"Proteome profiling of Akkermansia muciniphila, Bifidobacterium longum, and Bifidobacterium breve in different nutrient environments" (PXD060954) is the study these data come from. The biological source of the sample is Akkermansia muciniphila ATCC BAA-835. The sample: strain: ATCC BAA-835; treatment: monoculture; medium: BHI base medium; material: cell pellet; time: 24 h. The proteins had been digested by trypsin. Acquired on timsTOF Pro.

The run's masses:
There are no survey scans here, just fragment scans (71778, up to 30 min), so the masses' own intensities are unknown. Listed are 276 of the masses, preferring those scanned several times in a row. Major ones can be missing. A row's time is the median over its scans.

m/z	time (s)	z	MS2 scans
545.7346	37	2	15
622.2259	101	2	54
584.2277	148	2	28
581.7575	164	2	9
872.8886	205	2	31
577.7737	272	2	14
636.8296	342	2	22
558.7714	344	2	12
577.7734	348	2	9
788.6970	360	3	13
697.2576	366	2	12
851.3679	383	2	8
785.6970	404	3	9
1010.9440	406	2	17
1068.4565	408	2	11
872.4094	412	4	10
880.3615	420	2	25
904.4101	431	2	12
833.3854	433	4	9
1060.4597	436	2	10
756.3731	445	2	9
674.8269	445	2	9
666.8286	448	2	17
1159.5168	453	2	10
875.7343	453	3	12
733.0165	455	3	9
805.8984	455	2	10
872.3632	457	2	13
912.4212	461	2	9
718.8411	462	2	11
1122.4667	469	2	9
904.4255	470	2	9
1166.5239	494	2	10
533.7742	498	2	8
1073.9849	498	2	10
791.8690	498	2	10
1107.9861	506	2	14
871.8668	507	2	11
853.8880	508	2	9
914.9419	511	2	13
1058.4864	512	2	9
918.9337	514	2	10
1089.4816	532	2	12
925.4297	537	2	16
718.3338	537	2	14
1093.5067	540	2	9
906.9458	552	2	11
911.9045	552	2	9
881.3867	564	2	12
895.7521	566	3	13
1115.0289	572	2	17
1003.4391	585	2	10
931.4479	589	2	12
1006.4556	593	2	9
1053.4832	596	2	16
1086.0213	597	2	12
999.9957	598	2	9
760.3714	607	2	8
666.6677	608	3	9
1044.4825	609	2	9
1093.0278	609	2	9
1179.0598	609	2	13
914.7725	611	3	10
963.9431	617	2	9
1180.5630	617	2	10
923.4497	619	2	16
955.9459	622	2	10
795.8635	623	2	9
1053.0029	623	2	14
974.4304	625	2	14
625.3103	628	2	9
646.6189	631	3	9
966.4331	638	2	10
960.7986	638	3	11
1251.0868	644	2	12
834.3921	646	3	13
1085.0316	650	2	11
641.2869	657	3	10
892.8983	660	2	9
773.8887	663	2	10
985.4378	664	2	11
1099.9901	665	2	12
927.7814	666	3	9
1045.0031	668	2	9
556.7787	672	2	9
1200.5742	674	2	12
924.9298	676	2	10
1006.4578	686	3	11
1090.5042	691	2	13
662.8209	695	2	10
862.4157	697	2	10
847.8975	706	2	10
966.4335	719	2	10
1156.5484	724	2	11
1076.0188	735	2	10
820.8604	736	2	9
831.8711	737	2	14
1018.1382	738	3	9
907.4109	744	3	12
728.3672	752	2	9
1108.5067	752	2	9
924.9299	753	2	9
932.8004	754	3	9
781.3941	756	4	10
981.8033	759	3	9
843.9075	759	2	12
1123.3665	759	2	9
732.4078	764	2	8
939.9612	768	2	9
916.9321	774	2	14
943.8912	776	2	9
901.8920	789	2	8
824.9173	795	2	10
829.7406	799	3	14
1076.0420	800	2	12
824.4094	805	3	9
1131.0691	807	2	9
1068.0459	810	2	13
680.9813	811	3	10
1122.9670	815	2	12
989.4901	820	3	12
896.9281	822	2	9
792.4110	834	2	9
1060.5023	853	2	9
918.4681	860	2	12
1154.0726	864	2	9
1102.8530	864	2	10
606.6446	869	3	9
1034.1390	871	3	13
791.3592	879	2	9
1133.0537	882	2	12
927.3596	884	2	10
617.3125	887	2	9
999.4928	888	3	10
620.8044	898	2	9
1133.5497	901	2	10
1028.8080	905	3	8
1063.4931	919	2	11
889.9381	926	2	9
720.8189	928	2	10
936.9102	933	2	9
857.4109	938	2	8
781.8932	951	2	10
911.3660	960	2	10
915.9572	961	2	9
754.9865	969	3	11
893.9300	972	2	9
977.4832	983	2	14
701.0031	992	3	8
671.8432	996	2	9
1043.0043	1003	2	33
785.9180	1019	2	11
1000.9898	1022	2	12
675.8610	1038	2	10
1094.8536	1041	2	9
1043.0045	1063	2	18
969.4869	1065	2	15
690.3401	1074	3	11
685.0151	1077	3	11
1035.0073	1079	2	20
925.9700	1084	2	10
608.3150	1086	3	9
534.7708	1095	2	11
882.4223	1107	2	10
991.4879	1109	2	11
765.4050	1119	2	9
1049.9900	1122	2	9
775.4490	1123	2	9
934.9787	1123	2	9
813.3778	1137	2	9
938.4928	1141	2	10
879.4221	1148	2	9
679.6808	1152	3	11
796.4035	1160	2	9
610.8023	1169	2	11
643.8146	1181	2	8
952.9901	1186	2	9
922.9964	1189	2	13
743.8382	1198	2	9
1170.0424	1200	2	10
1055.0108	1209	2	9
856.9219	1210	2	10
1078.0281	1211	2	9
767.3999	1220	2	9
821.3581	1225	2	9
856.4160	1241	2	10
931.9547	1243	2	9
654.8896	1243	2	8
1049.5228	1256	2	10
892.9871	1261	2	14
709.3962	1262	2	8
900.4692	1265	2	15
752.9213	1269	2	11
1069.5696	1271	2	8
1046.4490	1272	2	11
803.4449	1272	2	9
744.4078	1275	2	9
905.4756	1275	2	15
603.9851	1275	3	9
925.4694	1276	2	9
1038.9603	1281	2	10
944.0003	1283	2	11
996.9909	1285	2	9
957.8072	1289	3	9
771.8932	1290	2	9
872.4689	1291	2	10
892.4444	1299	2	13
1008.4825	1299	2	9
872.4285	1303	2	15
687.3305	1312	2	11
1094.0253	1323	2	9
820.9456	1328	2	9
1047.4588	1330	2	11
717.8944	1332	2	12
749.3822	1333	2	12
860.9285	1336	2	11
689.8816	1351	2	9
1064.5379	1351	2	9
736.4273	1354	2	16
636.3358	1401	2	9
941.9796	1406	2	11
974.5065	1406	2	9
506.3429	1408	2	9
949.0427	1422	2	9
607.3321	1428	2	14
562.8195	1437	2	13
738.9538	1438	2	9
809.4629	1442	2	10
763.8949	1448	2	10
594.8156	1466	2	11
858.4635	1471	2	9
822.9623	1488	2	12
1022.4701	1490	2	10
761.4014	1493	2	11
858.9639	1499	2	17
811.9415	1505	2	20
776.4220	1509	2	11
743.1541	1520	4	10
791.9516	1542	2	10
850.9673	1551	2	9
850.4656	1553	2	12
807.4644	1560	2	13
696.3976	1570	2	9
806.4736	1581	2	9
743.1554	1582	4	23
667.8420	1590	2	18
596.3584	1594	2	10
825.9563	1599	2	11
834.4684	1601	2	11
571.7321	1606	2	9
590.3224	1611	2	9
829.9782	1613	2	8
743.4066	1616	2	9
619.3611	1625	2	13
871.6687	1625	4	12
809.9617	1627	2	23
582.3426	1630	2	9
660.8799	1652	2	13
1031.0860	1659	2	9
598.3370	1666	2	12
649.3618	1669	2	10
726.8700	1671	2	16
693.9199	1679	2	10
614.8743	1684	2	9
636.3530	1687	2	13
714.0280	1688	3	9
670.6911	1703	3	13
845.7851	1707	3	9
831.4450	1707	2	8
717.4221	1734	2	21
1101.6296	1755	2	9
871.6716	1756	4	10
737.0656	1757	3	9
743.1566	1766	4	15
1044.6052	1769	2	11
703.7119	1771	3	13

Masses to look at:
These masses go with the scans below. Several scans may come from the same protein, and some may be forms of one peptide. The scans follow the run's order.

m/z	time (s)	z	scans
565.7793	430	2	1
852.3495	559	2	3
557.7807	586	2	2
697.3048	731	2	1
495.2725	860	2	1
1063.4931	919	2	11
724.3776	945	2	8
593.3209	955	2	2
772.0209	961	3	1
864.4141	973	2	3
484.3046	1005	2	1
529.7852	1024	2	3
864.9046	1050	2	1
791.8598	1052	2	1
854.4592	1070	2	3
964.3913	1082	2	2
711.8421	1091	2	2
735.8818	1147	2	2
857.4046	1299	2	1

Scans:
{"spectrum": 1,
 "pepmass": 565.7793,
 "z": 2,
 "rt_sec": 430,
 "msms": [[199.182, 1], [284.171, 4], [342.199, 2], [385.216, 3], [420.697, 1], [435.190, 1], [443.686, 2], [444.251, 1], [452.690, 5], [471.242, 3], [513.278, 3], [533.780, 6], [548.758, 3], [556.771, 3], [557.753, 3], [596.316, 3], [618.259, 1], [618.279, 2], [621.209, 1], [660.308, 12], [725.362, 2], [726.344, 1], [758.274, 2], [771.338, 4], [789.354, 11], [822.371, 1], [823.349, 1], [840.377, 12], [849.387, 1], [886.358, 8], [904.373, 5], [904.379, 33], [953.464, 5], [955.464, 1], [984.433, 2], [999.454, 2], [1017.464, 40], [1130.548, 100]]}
Peak identities: {"y2 +HK": 284.171, "y3 +T": 385.216, "y4 +Q": 513.278, "y5 +M[+15.9949]": 660.308, "y6 +E": 789.354, "y7 +D": 904.379, "y7^2+": 452.690, "y8 +L": 1017.464, "b3 +ILD": 342.199, "b4 +E": 471.242, "b5 +M[+15.9949]": 618.279, "b8 +QTH": 984.433, "y5-CH4SO": 596.316, "y6-H2O": 771.338, "y7-CH4SO": 840.377, "y7-H2O": 886.358, "y7-CH4SO^2+": 420.697, "y7-H2O^2+": 443.686, "y8-CH4SO": 953.464, "y8-H2O": 999.454, "a2": 199.182, "parent-CH4SO^2+": 533.780, "parent-H2O^2+": 556.771, "parent": 1130.548}
Rank 1: ILDEM[+15.9949]QTHK [99%]
Protein: Bifunctional purine biosynthesis protein PurH (purH, B2URE6)

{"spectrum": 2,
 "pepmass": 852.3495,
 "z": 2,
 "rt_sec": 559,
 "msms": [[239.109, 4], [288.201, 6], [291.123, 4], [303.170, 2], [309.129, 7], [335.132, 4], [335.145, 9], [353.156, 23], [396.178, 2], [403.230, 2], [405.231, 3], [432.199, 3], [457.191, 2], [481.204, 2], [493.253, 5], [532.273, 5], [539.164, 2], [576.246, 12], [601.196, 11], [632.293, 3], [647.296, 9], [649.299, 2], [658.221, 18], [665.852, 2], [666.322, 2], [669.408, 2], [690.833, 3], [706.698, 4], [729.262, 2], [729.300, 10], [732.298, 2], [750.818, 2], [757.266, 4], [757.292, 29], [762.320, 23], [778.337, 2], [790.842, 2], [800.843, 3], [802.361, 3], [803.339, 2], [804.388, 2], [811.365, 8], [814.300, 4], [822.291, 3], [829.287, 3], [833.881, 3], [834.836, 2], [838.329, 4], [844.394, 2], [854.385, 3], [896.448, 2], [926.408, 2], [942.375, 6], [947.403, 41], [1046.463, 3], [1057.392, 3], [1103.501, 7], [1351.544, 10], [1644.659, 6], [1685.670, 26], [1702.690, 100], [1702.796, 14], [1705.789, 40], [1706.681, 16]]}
Peak identities: {"y2 +LR": 288.201, "y3 +D": 403.230, "y4 +E": 532.273, "y5 +D": 647.296, "y6 +D": 762.320, "y8 +GQ": 947.403, "y9 +V": 1046.463, "y10 +G": 1103.501, "y12 +PC[+47.9847]": 1351.544, "b3 +HTN": 353.156, "b5 +PC[+47.9847]": 601.196, "b6 +G": 658.221, "b7 +V": 757.292, "b8 +G": 814.300, "b9 +Q": 942.375, "b10 +D": 1057.392, "b3-H2O": 335.145, "b4-H2O": 432.199, "a7": 729.300}
Rank 1: HTNPC[+47.9847]GVGQDDEDLR [90%]
Protein: Bifunctional purine biosynthesis protein PurH (purH, B2URE6)

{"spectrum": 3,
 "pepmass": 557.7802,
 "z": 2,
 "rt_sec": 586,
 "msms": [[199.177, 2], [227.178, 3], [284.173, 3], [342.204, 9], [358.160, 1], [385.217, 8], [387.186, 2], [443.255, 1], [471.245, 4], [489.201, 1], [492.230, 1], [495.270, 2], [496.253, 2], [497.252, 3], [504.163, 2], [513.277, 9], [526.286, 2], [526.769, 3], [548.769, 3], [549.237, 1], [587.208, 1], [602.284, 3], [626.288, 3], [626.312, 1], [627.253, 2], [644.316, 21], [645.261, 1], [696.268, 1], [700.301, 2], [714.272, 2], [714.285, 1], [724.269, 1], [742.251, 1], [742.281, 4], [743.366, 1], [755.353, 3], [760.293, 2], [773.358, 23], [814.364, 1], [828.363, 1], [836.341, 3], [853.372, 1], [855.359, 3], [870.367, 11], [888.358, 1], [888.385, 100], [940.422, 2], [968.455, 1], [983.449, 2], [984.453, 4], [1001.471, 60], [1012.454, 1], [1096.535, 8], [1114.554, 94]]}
Compared with scan 1, the neutral mass is about 16.00 Da lighter. Shared peaks include that scan's b3, b4, y2, y3 and y4. Moved by the same mass: scan 1's b5 to 602.284, b8 to 968.455, y5 to 644.316, y6 to 773.358, y7 to 888.385.
Peak identities: {"y2 +HK": 284.173, "y3 +T": 385.217, "y4 +Q": 513.277, "y5 +M": 644.316, "y6 +E": 773.358, "y6^2+": 387.186, "y7 +D": 888.385, "y8 +L": 1001.471, "b2 +IL": 227.178, "b3 +D": 342.204, "b4 +E": 471.245, "b5 +M": 602.284, "b8 +QTH": 968.455, "y4-H2O": 495.270, "y4-NH3": 496.253, "y5-H2O": 626.312, "y6-H2O": 755.353, "y7-H2O": 870.367, "y8-H2O": 983.449, "y8-NH3": 984.453, "y8-H2O^2+": 492.230, "b7-NH3": 814.364, "a2": 199.177, "parent-H2O^2+": 548.769, "parent": 1114.554, "int(LDE)": 358.160, "int(LDEM)": 489.201}
Rank 1: ILDEMQTHK [99%]
Protein: Bifunctional purine biosynthesis protein PurH (purH, B2URE6)

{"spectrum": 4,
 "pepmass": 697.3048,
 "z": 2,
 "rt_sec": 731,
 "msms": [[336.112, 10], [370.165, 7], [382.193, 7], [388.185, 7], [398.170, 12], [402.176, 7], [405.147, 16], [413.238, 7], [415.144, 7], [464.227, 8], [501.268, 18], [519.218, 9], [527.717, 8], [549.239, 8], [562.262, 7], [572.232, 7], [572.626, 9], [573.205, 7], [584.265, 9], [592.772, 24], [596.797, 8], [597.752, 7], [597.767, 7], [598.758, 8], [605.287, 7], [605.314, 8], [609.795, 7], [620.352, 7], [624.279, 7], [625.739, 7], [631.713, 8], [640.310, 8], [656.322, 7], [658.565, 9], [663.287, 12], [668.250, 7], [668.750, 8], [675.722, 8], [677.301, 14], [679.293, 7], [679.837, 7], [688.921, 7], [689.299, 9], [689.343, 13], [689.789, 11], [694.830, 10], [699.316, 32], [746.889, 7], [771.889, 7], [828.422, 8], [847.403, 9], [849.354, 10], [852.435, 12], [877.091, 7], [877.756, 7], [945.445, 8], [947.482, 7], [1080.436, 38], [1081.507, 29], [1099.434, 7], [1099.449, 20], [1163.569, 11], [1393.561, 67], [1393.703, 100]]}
Peak identities: {"y3 +SLY": 382.193, "y7": 847.403, "b10": 1099.449, "b11-H2O^2+": 597.767}
Rank 1: YGDNPHQEASLY [50%]
Protein: Bifunctional purine biosynthesis protein PurH (purH, B2URE6), if the peptide is right

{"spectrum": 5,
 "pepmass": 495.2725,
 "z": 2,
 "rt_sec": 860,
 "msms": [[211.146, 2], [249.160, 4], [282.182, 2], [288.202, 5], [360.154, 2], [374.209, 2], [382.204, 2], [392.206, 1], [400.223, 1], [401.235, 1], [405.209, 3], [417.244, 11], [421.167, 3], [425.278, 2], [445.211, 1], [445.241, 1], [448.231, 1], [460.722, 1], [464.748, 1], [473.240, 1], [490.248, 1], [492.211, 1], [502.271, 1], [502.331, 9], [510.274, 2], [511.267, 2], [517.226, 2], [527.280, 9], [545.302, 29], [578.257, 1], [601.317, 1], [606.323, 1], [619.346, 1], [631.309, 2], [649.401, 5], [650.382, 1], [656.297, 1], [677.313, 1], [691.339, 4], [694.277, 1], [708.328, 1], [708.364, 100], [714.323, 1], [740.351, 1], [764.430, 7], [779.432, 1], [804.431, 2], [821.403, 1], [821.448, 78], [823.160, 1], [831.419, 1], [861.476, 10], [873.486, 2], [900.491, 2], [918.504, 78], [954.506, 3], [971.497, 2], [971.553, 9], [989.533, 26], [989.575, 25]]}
Peak identities: {"y2 +LR": 288.202, "y3 +E": 417.244, "y4 +Q": 545.302, "y5 +Y": 708.364, "y6 +L": 821.448, "y7 +P": 918.504, "b3 +APL": 282.182, "b4 +Y": 445.241, "y5-NH3": 691.339, "y7-H2O": 900.491, "parent": 989.533, "int(PLY)": 374.209, "int(LYQ)": 405.209, "int(YQE)": 421.167, "int(PLYQE)": 631.309}
Rank 1: APLYQELR [99%]
Protein: Bifunctional purine biosynthesis protein PurH (purH, B2URE6)

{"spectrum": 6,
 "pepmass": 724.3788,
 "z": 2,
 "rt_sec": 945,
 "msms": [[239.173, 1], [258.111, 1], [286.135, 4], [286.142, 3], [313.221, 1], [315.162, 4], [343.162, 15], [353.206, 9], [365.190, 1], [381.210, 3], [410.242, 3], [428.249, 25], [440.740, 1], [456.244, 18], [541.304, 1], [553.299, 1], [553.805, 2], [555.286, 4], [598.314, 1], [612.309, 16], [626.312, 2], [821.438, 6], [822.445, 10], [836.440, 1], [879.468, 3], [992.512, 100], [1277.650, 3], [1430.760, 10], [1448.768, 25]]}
Peak identities: -
Rank 1: not identified

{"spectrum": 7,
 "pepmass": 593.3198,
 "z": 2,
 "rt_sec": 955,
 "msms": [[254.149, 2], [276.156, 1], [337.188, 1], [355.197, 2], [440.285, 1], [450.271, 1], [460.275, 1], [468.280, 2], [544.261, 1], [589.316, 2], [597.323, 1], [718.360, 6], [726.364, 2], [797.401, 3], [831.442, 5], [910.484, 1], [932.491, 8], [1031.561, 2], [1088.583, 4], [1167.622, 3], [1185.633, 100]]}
Peak identities: {"y2 +EK": 276.156, "y4 +AI": 460.275, "y5 +E": 589.316, "y6 +E": 718.360, "y7 +L": 831.442, "y8 +T": 932.491, "y9 +V": 1031.561, "y10 +G": 1088.583, "b3 +PGV": 254.149, "b4 +T": 355.197, "b5 +L": 468.280, "b6 +E": 597.323, "b7 +E": 726.364, "b8 +A": 797.401, "b9 +I": 910.484, "b4-H2O": 337.188, "b5-H2O": 450.271, "a5": 440.285, "parent": 1185.633}
Rank 1: PGVTLEEAIEK [99%]
Protein: Bifunctional purine biosynthesis protein PurH (purH, B2URE6)

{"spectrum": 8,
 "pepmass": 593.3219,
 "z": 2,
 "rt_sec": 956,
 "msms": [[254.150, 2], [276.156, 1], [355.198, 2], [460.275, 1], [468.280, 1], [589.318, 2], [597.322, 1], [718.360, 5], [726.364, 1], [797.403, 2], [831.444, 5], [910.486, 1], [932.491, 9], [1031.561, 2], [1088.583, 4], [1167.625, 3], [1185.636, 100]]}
The same precursor as scan 7 and at about the same time. Shared peaks include scan 7's y2, y4, y5, y6, y7, y8, y9 and y10.
Peak identities: {"y2 +EK": 276.156, "y4 +AI": 460.275, "y5 +E": 589.318, "y6 +E": 718.360, "y7 +L": 831.444, "y8 +T": 932.491, "y9 +V": 1031.561, "y10 +G": 1088.583, "b3 +PGV": 254.150, "b4 +T": 355.198, "b5 +L": 468.280, "b6 +E": 597.322, "b7 +E": 726.364, "b8 +A": 797.403, "b9 +I": 910.486, "parent": 1185.636}
Rank 1: PGVTLEEAIEK [99%]
Protein: Bifunctional purine biosynthesis protein PurH (purH, B2URE6)

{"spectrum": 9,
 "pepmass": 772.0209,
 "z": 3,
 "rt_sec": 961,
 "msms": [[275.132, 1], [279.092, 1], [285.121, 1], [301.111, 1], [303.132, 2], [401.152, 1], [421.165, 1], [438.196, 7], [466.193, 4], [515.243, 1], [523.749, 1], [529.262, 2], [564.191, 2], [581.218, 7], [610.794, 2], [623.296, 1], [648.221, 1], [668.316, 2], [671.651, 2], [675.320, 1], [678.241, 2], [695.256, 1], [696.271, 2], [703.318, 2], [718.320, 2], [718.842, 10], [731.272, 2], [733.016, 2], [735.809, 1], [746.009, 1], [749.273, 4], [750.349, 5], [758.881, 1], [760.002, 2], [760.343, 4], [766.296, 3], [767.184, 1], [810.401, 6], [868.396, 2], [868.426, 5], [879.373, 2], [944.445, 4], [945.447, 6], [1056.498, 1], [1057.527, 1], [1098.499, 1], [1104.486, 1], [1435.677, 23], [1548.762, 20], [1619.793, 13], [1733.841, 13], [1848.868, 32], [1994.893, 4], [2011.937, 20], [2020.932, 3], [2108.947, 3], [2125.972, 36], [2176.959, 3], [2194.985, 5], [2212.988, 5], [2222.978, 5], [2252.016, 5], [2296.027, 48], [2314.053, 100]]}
Peak identities: {"y7": 750.349, "y9 +GH": 944.445, "y10 +L": 1057.527, "y10^2+": 529.262, "y11^2+ +Y": 610.794, "y13 +TN": 1435.677, "y14 +I": 1548.762, "y15 +A": 1619.793, "y15^2+": 810.401, "y16 +N": 1733.841, "y17 +D": 1848.868, "y18 +Y": 2011.937, "y19 +N": 2125.972, "y20 +S": 2212.988, "b3 +TSN": 303.132, "b4 +Y": 466.193, "b5 +D": 581.218, "b6 +N": 695.256, "b7 +A": 766.296, "b8 +I": 879.373, "y18-NH3": 1994.893, "y19-NH3": 2108.947, "y20-H2O": 2194.985, "y20-NH3^2+": 1098.499, "b3-H2O": 285.121, "b5-NH3": 564.191, "b6-NH3": 678.241, "b7-NH3": 749.273, "a3": 275.132, "a4": 438.196, "parent": 2314.053, "int(DNA)": 301.111}
Rank 1: TSNYDNAITNYLGHQSAESTK [99%]
Protein: Bifunctional purine biosynthesis protein PurH (purH, B2URE6)

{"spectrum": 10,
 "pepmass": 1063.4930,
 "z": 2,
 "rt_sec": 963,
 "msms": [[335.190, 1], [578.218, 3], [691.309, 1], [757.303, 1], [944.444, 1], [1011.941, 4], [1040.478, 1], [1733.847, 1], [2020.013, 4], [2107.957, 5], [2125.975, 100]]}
Relative to scan 9, the neutral mass is about 188.07 Da lighter. Recurring here: that scan's y9 and y16. Shifted by that mass: scan 9's b7 to 578.218 (b5 here), b8 to 691.309 (b6 here).
Peak identities: {"y3 +STK": 335.190, "y9": 944.444, "y16": 1733.847, "b5": 578.218, "b6 +I": 691.309, "parent": 2125.975}
Rank 1: NYDNAITNYLGHQSAESTK [90%]
Protein: Bifunctional purine biosynthesis protein PurH (purH, B2URE6)

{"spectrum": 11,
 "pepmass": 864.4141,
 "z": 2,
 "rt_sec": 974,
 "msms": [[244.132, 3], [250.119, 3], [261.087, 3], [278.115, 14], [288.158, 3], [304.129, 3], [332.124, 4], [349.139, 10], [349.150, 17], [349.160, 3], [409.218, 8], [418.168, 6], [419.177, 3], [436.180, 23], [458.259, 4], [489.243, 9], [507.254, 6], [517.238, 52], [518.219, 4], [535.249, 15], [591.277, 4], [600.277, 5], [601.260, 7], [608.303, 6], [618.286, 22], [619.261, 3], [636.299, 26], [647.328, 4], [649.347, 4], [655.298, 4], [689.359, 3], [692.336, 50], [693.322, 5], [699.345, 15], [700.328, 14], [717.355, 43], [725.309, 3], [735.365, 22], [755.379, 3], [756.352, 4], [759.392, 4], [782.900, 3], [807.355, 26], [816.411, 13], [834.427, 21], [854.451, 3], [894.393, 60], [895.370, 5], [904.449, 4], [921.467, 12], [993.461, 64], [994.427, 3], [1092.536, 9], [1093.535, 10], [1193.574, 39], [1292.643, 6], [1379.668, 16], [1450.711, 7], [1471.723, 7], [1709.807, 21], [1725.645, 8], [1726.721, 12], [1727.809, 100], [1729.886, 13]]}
Peak identities: {"y3 +YAR": 409.218, "y6 +PAD": 692.336, "y7 +D": 807.355, "y8 +S": 894.393, "y9 +V": 993.461, "y10 +V": 1092.536, "y11 +T": 1193.574, "y12 +V": 1292.643, "y13 +S": 1379.668, "y14 +A": 1450.711, "b2 +NY": 278.115, "b3 +A": 349.150, "b4 +S": 436.180, "b5 +V": 535.249, "b6 +T": 636.299, "b7 +V": 735.365, "b8 +V": 834.427, "b9 +S": 921.467, "b2-NH3": 261.087, "b3-NH3": 332.124, "b4-H2O": 418.168, "b5-H2O": 517.238, "b5-NH3": 518.219, "b6-H2O": 618.286, "b7-H2O": 717.355, "b9-NH3": 904.449, "a2": 250.119, "a5": 507.254, "a6": 608.303, "parent": 1727.809, "y10 M+1": 1093.535}
Rank 1: NYASVTVVSDPADYAR [99%]
Protein: Bifunctional purine biosynthesis protein PurH (purH, B2URE6)

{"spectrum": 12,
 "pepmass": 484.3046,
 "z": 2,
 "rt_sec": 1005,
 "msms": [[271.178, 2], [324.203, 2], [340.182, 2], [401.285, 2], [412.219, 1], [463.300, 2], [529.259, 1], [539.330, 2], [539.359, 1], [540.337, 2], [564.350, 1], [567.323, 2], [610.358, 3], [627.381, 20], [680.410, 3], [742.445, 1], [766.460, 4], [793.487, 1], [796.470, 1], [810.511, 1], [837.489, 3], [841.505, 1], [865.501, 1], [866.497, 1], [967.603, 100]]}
Peak identities: {"y3 +IIR": 401.285, "y5 +EP": 627.381, "b5": 567.323, "b6 +I": 680.410, "b7 +I": 793.487, "y2-NH3": 271.178, "y5-NH3": 610.358, "b3-NH3": 324.203, "a5": 539.330, "parent": 967.603}
Rank 1: ARLEPIIR [90%]
Protein: a variant or close relative of Bifunctional purine biosynthesis protein PurH (purH, B2URE6)

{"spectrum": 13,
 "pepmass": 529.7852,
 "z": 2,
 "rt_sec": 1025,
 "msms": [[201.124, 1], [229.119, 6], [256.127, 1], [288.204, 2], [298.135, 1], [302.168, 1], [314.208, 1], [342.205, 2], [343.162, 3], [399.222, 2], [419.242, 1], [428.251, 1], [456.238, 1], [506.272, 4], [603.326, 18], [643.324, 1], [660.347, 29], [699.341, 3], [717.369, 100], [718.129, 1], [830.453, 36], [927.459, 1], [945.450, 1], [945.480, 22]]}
Peak identities: {"y2 +LR": 288.204, "y3 +M": 419.242, "y4 +S": 506.272, "y5 +P": 603.326, "y5^2+": 302.168, "y6 +G": 660.347, "y7 +G": 717.369, "y8 +I": 830.453, "y9 +D": 945.480, "b2 +ID": 229.119, "b3 +I": 342.205, "b4 +G": 399.222, "y6-NH3": 643.324, "a2": 201.124, "a3": 314.208, "int(DIGG)": 343.162}
Rank 1: IDIGGPSMLR [99%]
Protein: Bifunctional purine biosynthesis protein PurH (purH, B2URE6)

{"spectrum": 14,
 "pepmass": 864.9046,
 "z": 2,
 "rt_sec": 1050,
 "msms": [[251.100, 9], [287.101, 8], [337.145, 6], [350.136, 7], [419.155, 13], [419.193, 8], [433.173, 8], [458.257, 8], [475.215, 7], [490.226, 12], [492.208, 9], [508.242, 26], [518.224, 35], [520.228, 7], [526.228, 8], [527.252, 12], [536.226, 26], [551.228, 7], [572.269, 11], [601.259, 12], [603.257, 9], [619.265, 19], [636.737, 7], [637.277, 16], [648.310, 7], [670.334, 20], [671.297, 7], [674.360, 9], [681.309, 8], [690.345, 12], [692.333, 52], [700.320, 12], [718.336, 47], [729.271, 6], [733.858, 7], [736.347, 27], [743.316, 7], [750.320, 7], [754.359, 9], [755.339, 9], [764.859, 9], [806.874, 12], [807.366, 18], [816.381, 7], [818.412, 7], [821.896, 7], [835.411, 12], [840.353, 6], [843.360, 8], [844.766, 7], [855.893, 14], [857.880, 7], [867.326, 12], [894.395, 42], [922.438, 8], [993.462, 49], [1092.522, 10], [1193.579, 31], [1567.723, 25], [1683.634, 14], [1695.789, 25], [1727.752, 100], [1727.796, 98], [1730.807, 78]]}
Compared with scan 11, the neutral mass is about 0.98 Da heavier. The peaks in common include scan 11's y6, y7, y8, y9, y10 and y11. Shifted by that mass: that scan's b3 to 350.136, b5 to 536.226, b6 to 637.277, b7 to 736.347, b8 to 835.411.
Peak identities: {"y6": 692.333, "y7 +D": 807.366, "y8 +S": 894.395, "y9 +V": 993.462, "y10 +V": 1092.522, "y11 +T": 1193.579, "y13^2+ +SV": 690.345, "b3 +N[+0.9840]YA": 350.136, "b5 +SV": 536.226, "b6 +T": 637.277, "b7 +V": 736.347, "b8 +V": 835.411, "b9 +S": 922.438, "b4-H2O": 419.155, "b5-H2O": 518.224, "b6-H2O": 619.265, "b7-H2O": 718.336, "a2": 251.100, "a5": 508.242, "parent-H2O^2+": 855.893}
Rank 1: N[+0.9840]YASVTVVSDPADYAR [90%]
Protein: Bifunctional purine biosynthesis protein PurH (purH, B2URE6)

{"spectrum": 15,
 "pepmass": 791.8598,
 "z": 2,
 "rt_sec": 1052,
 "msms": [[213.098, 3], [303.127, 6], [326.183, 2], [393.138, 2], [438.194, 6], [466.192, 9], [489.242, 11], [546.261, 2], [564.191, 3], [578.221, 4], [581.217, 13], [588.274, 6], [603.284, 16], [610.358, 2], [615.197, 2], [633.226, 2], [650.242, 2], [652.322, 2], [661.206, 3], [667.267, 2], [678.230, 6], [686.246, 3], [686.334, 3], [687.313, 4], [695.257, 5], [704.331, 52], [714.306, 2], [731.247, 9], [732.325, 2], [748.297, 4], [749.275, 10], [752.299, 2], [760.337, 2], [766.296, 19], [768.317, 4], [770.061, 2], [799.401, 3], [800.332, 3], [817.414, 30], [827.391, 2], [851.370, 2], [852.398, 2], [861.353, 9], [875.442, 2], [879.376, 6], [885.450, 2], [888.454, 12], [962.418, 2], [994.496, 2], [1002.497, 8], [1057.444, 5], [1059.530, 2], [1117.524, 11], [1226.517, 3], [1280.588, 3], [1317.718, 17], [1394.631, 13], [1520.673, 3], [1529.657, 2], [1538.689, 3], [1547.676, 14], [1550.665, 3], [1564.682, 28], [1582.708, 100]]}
Relative to scan 9, this peptide measures about 731.34 Da lighter. Shared peaks include that scan's b3, b4, b5, b6, b7 and b8. Moved by the same mass: that scan's y10 to 326.183 (y3 here), y13 to 704.331 (y6 here), y14 to 817.414 (y7 here), y15 to 888.454 (y8 here), y16 to 1002.497 (y9 here).
Peak identities: {"y2 +GH": 213.098, "y3 +L": 326.183, "y4 +Y": 489.242, "y5 +N": 603.284, "y6 +T": 704.331, "y7 +I": 817.414, "y8 +A": 888.454, "y9 +N": 1002.497, "y10 +D": 1117.524, "y11 +Y": 1280.588, "y12 +N": 1394.631, "b3 +TSN": 303.127, "b4 +Y": 466.192, "b5 +D": 581.217, "b6 +N": 695.257, "b7 +A": 766.296, "b8 +I": 879.376, "y6-H2O": 686.334, "y6-NH3": 687.313, "y7-H2O": 799.401, "y13-H2O^2+": 732.325, "b5-NH3": 564.191, "b6-NH3": 678.230, "b7-H2O": 748.297, "b7-NH3": 749.275, "b9-H2O": 962.418, "a4": 438.194, "a6": 667.267, "parent": 1582.708, "int(NYD)": 393.138}
Rank 1: TSNYDNAITNYLGH [99%]
Protein: Bifunctional purine biosynthesis protein PurH (purH, B2URE6)

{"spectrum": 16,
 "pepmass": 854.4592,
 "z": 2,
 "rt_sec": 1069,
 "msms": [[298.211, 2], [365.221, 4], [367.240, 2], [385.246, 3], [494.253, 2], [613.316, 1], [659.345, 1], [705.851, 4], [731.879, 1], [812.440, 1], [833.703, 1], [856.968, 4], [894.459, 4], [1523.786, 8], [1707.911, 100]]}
Peak identities: {"y3 +FAK": 365.221, "y4 +E": 494.253, "y8": 894.459, "y13^2+": 705.851, "y14 +I": 1523.786, "b3 +ALI": 298.211, "b4 +S": 385.246, "b4-H2O": 367.240, "parent": 1707.911}
Rank 1: ALISVSDKTGLEEFAK [90%]
Protein: Bifunctional purine biosynthesis protein PurH (purH, B2URE6)

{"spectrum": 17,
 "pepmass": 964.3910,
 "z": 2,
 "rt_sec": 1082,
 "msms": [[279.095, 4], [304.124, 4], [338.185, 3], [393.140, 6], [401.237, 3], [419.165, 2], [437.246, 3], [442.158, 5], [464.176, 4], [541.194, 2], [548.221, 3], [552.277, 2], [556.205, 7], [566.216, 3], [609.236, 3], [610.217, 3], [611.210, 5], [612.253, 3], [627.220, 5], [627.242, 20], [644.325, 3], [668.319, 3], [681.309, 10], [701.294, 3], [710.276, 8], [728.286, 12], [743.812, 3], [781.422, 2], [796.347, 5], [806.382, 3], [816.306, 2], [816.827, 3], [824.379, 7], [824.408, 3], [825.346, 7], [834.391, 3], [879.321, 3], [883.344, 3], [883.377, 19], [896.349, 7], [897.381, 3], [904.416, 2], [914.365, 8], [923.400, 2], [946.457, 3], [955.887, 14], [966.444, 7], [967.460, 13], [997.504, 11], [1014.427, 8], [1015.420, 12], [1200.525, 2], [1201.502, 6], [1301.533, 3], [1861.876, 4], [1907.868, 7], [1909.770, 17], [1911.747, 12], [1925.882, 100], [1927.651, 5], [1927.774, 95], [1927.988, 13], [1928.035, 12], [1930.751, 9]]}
Peak identities: {"y2 +YR": 338.185, "y3 +V": 437.246, "y4 +D": 552.277, "y5 +E": 681.309, "y6 +D": 796.347, "y7 +S": 883.377, "y8 +M": 1014.427, "y10 +TW": 1301.533, "y12^2+ +NA": 743.812, "y13^2+ +Y": 825.346, "b2 +YD": 279.095, "b3 +Y": 442.158, "b4 +N": 556.205, "b5 +A": 627.242, "b6 +T": 728.286, "b7 +W": 914.365, "y13-NH3^2+": 816.827, "b5-H2O": 609.236, "b5-NH3": 610.217, "b6-H2O": 710.276, "b7-H2O": 896.349, "parent-NH3^2+": 955.887, "parent": 1927.774, "int(DYN)": 393.140, "int(DYNA)": 464.176}
Rank 1: YDYNATWMSDEDVYR [99%]
Protein: Uncharacterized protein (Amuc_0434, B2UNG0)

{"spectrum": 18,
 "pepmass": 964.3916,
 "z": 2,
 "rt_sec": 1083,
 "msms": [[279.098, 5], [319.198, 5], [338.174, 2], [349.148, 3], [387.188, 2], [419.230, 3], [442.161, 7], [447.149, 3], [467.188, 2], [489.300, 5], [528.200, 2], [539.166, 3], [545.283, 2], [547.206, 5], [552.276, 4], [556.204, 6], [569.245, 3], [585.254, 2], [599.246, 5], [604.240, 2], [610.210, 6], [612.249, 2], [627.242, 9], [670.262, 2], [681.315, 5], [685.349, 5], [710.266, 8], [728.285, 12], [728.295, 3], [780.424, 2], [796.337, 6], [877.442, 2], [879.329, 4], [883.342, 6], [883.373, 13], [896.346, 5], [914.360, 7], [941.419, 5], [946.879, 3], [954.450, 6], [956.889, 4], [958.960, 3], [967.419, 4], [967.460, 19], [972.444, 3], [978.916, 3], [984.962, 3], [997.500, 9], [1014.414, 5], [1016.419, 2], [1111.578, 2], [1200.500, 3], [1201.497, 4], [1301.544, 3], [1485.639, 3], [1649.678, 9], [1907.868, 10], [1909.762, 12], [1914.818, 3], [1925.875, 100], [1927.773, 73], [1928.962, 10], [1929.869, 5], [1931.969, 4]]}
Same precursor as scan 17 and at about the same time. The peaks in common include scan 17's b6, b7, y4, y5, y6, y7, y8 and y10.
Peak identities: {"y4": 552.276, "y5 +E": 681.315, "y6 +D": 796.337, "y7 +S": 883.373, "y8 +M": 1014.414, "y9 +W": 1200.500, "y10 +T": 1301.544, "y13 +YNA": 1649.678, "b2 +YD": 279.098, "b3 +Y": 442.161, "b4 +N": 556.204, "b5 +A": 627.242, "b6 +T": 728.285, "b7 +W": 914.360, "b5-NH3": 610.210, "b6-H2O": 710.266, "b7-H2O": 896.346, "a5": 599.246, "parent": 1927.773, "int(YNA)": 349.148, "y9 M+1": 1201.497}
Rank 1: YDYNATWMSDEDVYR [99%]
Protein: Uncharacterized protein (Amuc_0434, B2UNG0)

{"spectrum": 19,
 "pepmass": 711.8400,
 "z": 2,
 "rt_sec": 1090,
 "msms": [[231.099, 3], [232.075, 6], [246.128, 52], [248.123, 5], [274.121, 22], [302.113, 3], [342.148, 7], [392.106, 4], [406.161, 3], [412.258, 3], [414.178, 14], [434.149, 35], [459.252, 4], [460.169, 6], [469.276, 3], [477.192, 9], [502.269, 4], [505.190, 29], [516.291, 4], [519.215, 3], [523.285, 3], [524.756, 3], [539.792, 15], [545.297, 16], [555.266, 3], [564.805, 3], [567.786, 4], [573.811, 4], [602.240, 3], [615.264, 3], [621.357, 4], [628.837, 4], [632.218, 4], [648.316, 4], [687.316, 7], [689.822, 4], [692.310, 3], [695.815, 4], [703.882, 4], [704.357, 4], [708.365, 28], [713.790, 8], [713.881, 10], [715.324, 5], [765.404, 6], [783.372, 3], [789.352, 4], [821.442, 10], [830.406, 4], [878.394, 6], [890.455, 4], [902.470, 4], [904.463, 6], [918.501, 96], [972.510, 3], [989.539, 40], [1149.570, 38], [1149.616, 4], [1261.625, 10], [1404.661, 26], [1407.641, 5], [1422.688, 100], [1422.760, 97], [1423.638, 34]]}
Against scan 5, this peptide measures about 433.14 Da heavier. Shared peaks include that scan's y4, y5, y6 and y7. Shifted by that mass: that scan's b3 to 715.324 (b6 here), b4 to 878.394 (b7 here).
Peak identities: {"y4": 545.297, "y5 +Y": 708.365, "y6 +L": 821.442, "y7 +P": 918.501, "y8 +A": 989.539, "y9 +C[+57.0215]": 1149.570, "b2 +C[+57.0215]I": 274.121, "b3 +C[+57.0215]": 434.149, "b4 +A": 505.190, "b5 +P": 602.240, "b6 +L": 715.324, "b7 +Y": 878.394, "y8-NH3": 972.510, "a2": 246.128, "a4": 477.192, "parent": 1422.688, "int(C[+57.0215]A)": 232.075}
Rank 1: C[+57.0215]IC[+57.0215]APLYQELR [90%]
Protein: Bifunctional purine biosynthesis protein PurH (purH, B2URE6)

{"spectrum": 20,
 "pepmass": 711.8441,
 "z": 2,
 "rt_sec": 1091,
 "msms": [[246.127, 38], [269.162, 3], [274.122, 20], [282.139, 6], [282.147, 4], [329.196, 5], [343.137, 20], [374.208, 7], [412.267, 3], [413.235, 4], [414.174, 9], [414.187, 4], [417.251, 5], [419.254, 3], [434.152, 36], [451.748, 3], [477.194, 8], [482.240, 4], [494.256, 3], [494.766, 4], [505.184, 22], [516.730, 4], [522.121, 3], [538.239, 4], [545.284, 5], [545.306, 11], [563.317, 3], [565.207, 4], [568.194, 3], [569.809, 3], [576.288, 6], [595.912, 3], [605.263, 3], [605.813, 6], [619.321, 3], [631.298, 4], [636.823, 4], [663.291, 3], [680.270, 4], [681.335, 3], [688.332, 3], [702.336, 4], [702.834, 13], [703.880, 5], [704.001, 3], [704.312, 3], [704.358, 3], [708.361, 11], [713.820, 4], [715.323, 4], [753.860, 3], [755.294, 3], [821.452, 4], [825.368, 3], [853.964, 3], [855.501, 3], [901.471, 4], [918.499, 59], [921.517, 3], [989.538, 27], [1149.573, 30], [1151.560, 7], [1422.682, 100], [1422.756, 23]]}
Same precursor as scan 19 and at about the same time. Shared peaks include that scan's b4, b6, y4, y5, y6, y7, y8 and y9.
Peak identities: {"y3 +ELR": 417.251, "y4 +Q": 545.306, "y5 +Y": 708.361, "y6 +L": 821.452, "y7 +P": 918.499, "y8 +A": 989.538, "y9 +C[+57.0215]": 1149.573, "b2 +C[+57.0215]I": 274.122, "b3 +C[+57.0215]": 434.152, "b4 +A": 505.184, "b6 +PL": 715.323, "y7-NH3": 901.471, "a2": 246.127, "a4": 477.194, "parent-H2O^2+": 702.834, "parent": 1422.682, "int(PLY)": 374.208}
Rank 1: C[+57.0215]IC[+57.0215]APLYQELR [99%]
Protein: Bifunctional purine biosynthesis protein PurH (purH, B2URE6)

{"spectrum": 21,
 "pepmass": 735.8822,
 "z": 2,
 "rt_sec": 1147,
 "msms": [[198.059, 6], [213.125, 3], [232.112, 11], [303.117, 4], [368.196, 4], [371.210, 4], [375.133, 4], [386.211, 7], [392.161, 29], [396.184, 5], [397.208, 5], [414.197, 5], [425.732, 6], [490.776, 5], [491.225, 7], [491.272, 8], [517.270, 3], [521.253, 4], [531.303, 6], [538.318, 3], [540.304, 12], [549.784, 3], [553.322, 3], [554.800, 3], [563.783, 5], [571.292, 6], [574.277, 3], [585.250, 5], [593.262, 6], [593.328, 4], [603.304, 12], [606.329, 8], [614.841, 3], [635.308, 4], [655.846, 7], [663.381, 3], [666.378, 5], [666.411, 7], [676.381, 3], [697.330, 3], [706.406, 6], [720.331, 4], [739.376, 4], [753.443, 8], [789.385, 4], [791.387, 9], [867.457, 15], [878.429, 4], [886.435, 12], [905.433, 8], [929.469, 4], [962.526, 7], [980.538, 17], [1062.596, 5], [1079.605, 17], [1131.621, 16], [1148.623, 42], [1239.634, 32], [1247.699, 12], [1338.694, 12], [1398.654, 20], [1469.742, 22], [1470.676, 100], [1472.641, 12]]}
Peak identities: {"y3 +C[+57.0215]VN": 392.161, "y4 +V": 491.225, "y8": 929.469, "b4": 414.197, "b8": 867.457, "b9 +L": 980.538, "b9^2+": 490.776, "b10 +V": 1079.605, "b10^2+": 540.304, "b11 +C[+57.0215]": 1239.634, "b12 +V": 1338.694, "y3-NH3": 375.133, "b4-H2O": 396.184, "b9-H2O": 962.526, "b10-NH3": 1062.596, "b10-H2O^2+": 531.303, "int(PIDLV)": 538.318}
Rank 1: ENGIKPIDLVC[+57.0215]VN [99%]
Protein: Bifunctional purine biosynthesis protein PurH (purH, B2URE6)

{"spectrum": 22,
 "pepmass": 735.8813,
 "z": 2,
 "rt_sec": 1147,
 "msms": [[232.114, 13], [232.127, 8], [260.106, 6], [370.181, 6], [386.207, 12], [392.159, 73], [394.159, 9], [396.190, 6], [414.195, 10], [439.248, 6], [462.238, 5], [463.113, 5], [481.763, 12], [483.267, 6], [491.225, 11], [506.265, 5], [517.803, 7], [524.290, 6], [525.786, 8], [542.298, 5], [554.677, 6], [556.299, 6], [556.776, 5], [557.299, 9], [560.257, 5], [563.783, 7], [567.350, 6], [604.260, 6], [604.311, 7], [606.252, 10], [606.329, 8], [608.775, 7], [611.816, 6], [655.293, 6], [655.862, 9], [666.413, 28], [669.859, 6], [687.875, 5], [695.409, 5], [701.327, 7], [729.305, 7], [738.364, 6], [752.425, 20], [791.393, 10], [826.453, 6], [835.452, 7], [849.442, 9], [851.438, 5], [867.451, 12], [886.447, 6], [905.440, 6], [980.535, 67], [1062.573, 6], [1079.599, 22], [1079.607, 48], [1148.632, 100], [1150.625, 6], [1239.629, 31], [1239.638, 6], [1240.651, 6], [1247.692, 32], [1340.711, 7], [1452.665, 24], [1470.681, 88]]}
The same precursor as scan 21 and at about the same time. Recurring here: that scan's b4, b8, b9, b10, b11, y3 and y4.
Peak identities: {"y2 +VN": 232.127, "y3 +C[+57.0215]": 392.159, "y4 +V": 491.225, "y5 +L": 604.311, "b4": 414.195, "b5 +K": 542.298, "b7 +PI": 752.425, "b8 +D": 867.451, "b9 +L": 980.535, "b10 +V": 1079.607, "b11 +C[+57.0215]": 1239.638, "b12^2+ +V": 669.859, "y6-H2O": 701.327, "b4-H2O": 396.190, "b8-H2O": 849.442, "b9-H2O^2+": 481.763, "b10-NH3": 1062.573, "b11-NH3^2+": 611.816, "b11 M+1": 1240.651}
Rank 1: ENGIKPIDLVC[+57.0215]VN [99%]
Protein: Bifunctional purine biosynthesis protein PurH (purH, B2URE6)

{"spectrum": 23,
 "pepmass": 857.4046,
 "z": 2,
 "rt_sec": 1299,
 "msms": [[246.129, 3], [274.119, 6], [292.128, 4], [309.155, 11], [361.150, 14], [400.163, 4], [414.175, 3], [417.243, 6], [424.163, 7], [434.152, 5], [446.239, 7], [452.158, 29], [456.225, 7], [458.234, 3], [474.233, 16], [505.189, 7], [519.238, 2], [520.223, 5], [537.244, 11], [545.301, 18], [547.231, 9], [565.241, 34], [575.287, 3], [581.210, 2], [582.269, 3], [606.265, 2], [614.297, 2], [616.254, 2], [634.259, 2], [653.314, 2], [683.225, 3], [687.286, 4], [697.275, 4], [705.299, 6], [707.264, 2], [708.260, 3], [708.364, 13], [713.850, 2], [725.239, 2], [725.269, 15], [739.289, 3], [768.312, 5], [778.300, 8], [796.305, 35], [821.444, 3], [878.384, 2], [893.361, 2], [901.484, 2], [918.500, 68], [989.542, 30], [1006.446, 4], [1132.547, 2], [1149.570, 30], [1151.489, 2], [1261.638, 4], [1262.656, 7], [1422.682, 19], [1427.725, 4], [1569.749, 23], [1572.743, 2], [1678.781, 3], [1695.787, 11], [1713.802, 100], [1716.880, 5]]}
Relative to scan 20, the neutral mass is about 291.12 Da heavier. Shared peaks include that scan's y3, y4, y5, y6, y7, y8 and y9. Moved by the same mass: scan 20's b2 to 565.241 (b5 here), b3 to 725.269 (b6 here), b4 to 796.305 (b7 here), b6 to 1006.446 (b9 here).
Peak identities: {"y3 +ELR": 417.243, "y4 +Q": 545.301, "y5 +Y": 708.364, "y6 +L": 821.444, "y7 +P": 918.500, "y8 +A": 989.542, "y9 +C[+57.0215]": 1149.570, "y9^2+": 575.287, "y10 +I": 1262.656, "y11 +C[+57.0215]": 1422.682, "y12 +F": 1569.749, "b3 +GSF": 292.128, "b4 +C[+57.0215]": 452.158, "b5 +I": 565.241, "b6 +C[+57.0215]": 725.269, "b7 +A": 796.305, "b8 +P": 893.361, "b9 +L": 1006.446, "y9-NH3": 1132.547, "b3-H2O": 274.119, "b4-H2O": 434.152, "b5-H2O": 547.231, "b6-H2O": 707.264, "b7-H2O": 778.300, "b10-H2O": 1151.489, "a4": 424.163, "a5": 537.244, "a6": 697.275, "a7": 768.312, "parent": 1713.802, "int(C[+57.0215]IC[+57.0215]A)": 505.189}
Rank 1: GSFC[+57.0215]IC[+57.0215]APLYQELR [99%]
Protein: Bifunctional purine biosynthesis protein PurH (purH, B2URE6)

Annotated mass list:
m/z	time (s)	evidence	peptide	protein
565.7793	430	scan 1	ILDEM[+15.9949]QTHK	purH
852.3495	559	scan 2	HTNPC[+47.9847]GVGQDDEDLR	purH
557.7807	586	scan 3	ILDEMQTHK	purH
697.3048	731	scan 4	YGDNPHQEASLY (only a guess)	purH, if the peptide is right
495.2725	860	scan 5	APLYQELR	purH
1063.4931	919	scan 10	NYDNAITNYLGHQSAESTK	purH
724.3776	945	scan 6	unknown	-
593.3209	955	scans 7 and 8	PGVTLEEAIEK	purH
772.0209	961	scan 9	TSNYDNAITNYLGHQSAESTK	purH
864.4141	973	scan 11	NYASVTVVSDPADYAR	purH
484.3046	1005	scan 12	ARLEPIIR	a variant or close relative of purH
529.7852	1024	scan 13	IDIGGPSMLR	purH
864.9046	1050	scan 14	N[+0.9840]YASVTVVSDPADYAR	purH
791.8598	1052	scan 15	TSNYDNAITNYLGH	purH
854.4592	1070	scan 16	ALISVSDKTGLEEFAK	purH
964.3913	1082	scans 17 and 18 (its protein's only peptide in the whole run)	YDYNATWMSDEDVYR	Uncharacterized protein (B2UNG0) (rests on one peptide)
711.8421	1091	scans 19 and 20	C[+57.0215]IC[+57.0215]APLYQELR	purH
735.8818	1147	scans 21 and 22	ENGIKPIDLVC[+57.0215]VN	purH
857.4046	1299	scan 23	GSFC[+57.0215]IC[+57.0215]APLYQELR	purH

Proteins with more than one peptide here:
- Scans 1, 2, 3, 5, 7, 8, 9, 10, 11, 12, 13, 14, 15, 16, 19, 20, 21, 22 and 23: 14 peptides of Bifunctional purine biosynthesis protein PurH (purH, B2URE6) or of its close relatives. Scan 4 may belong here too.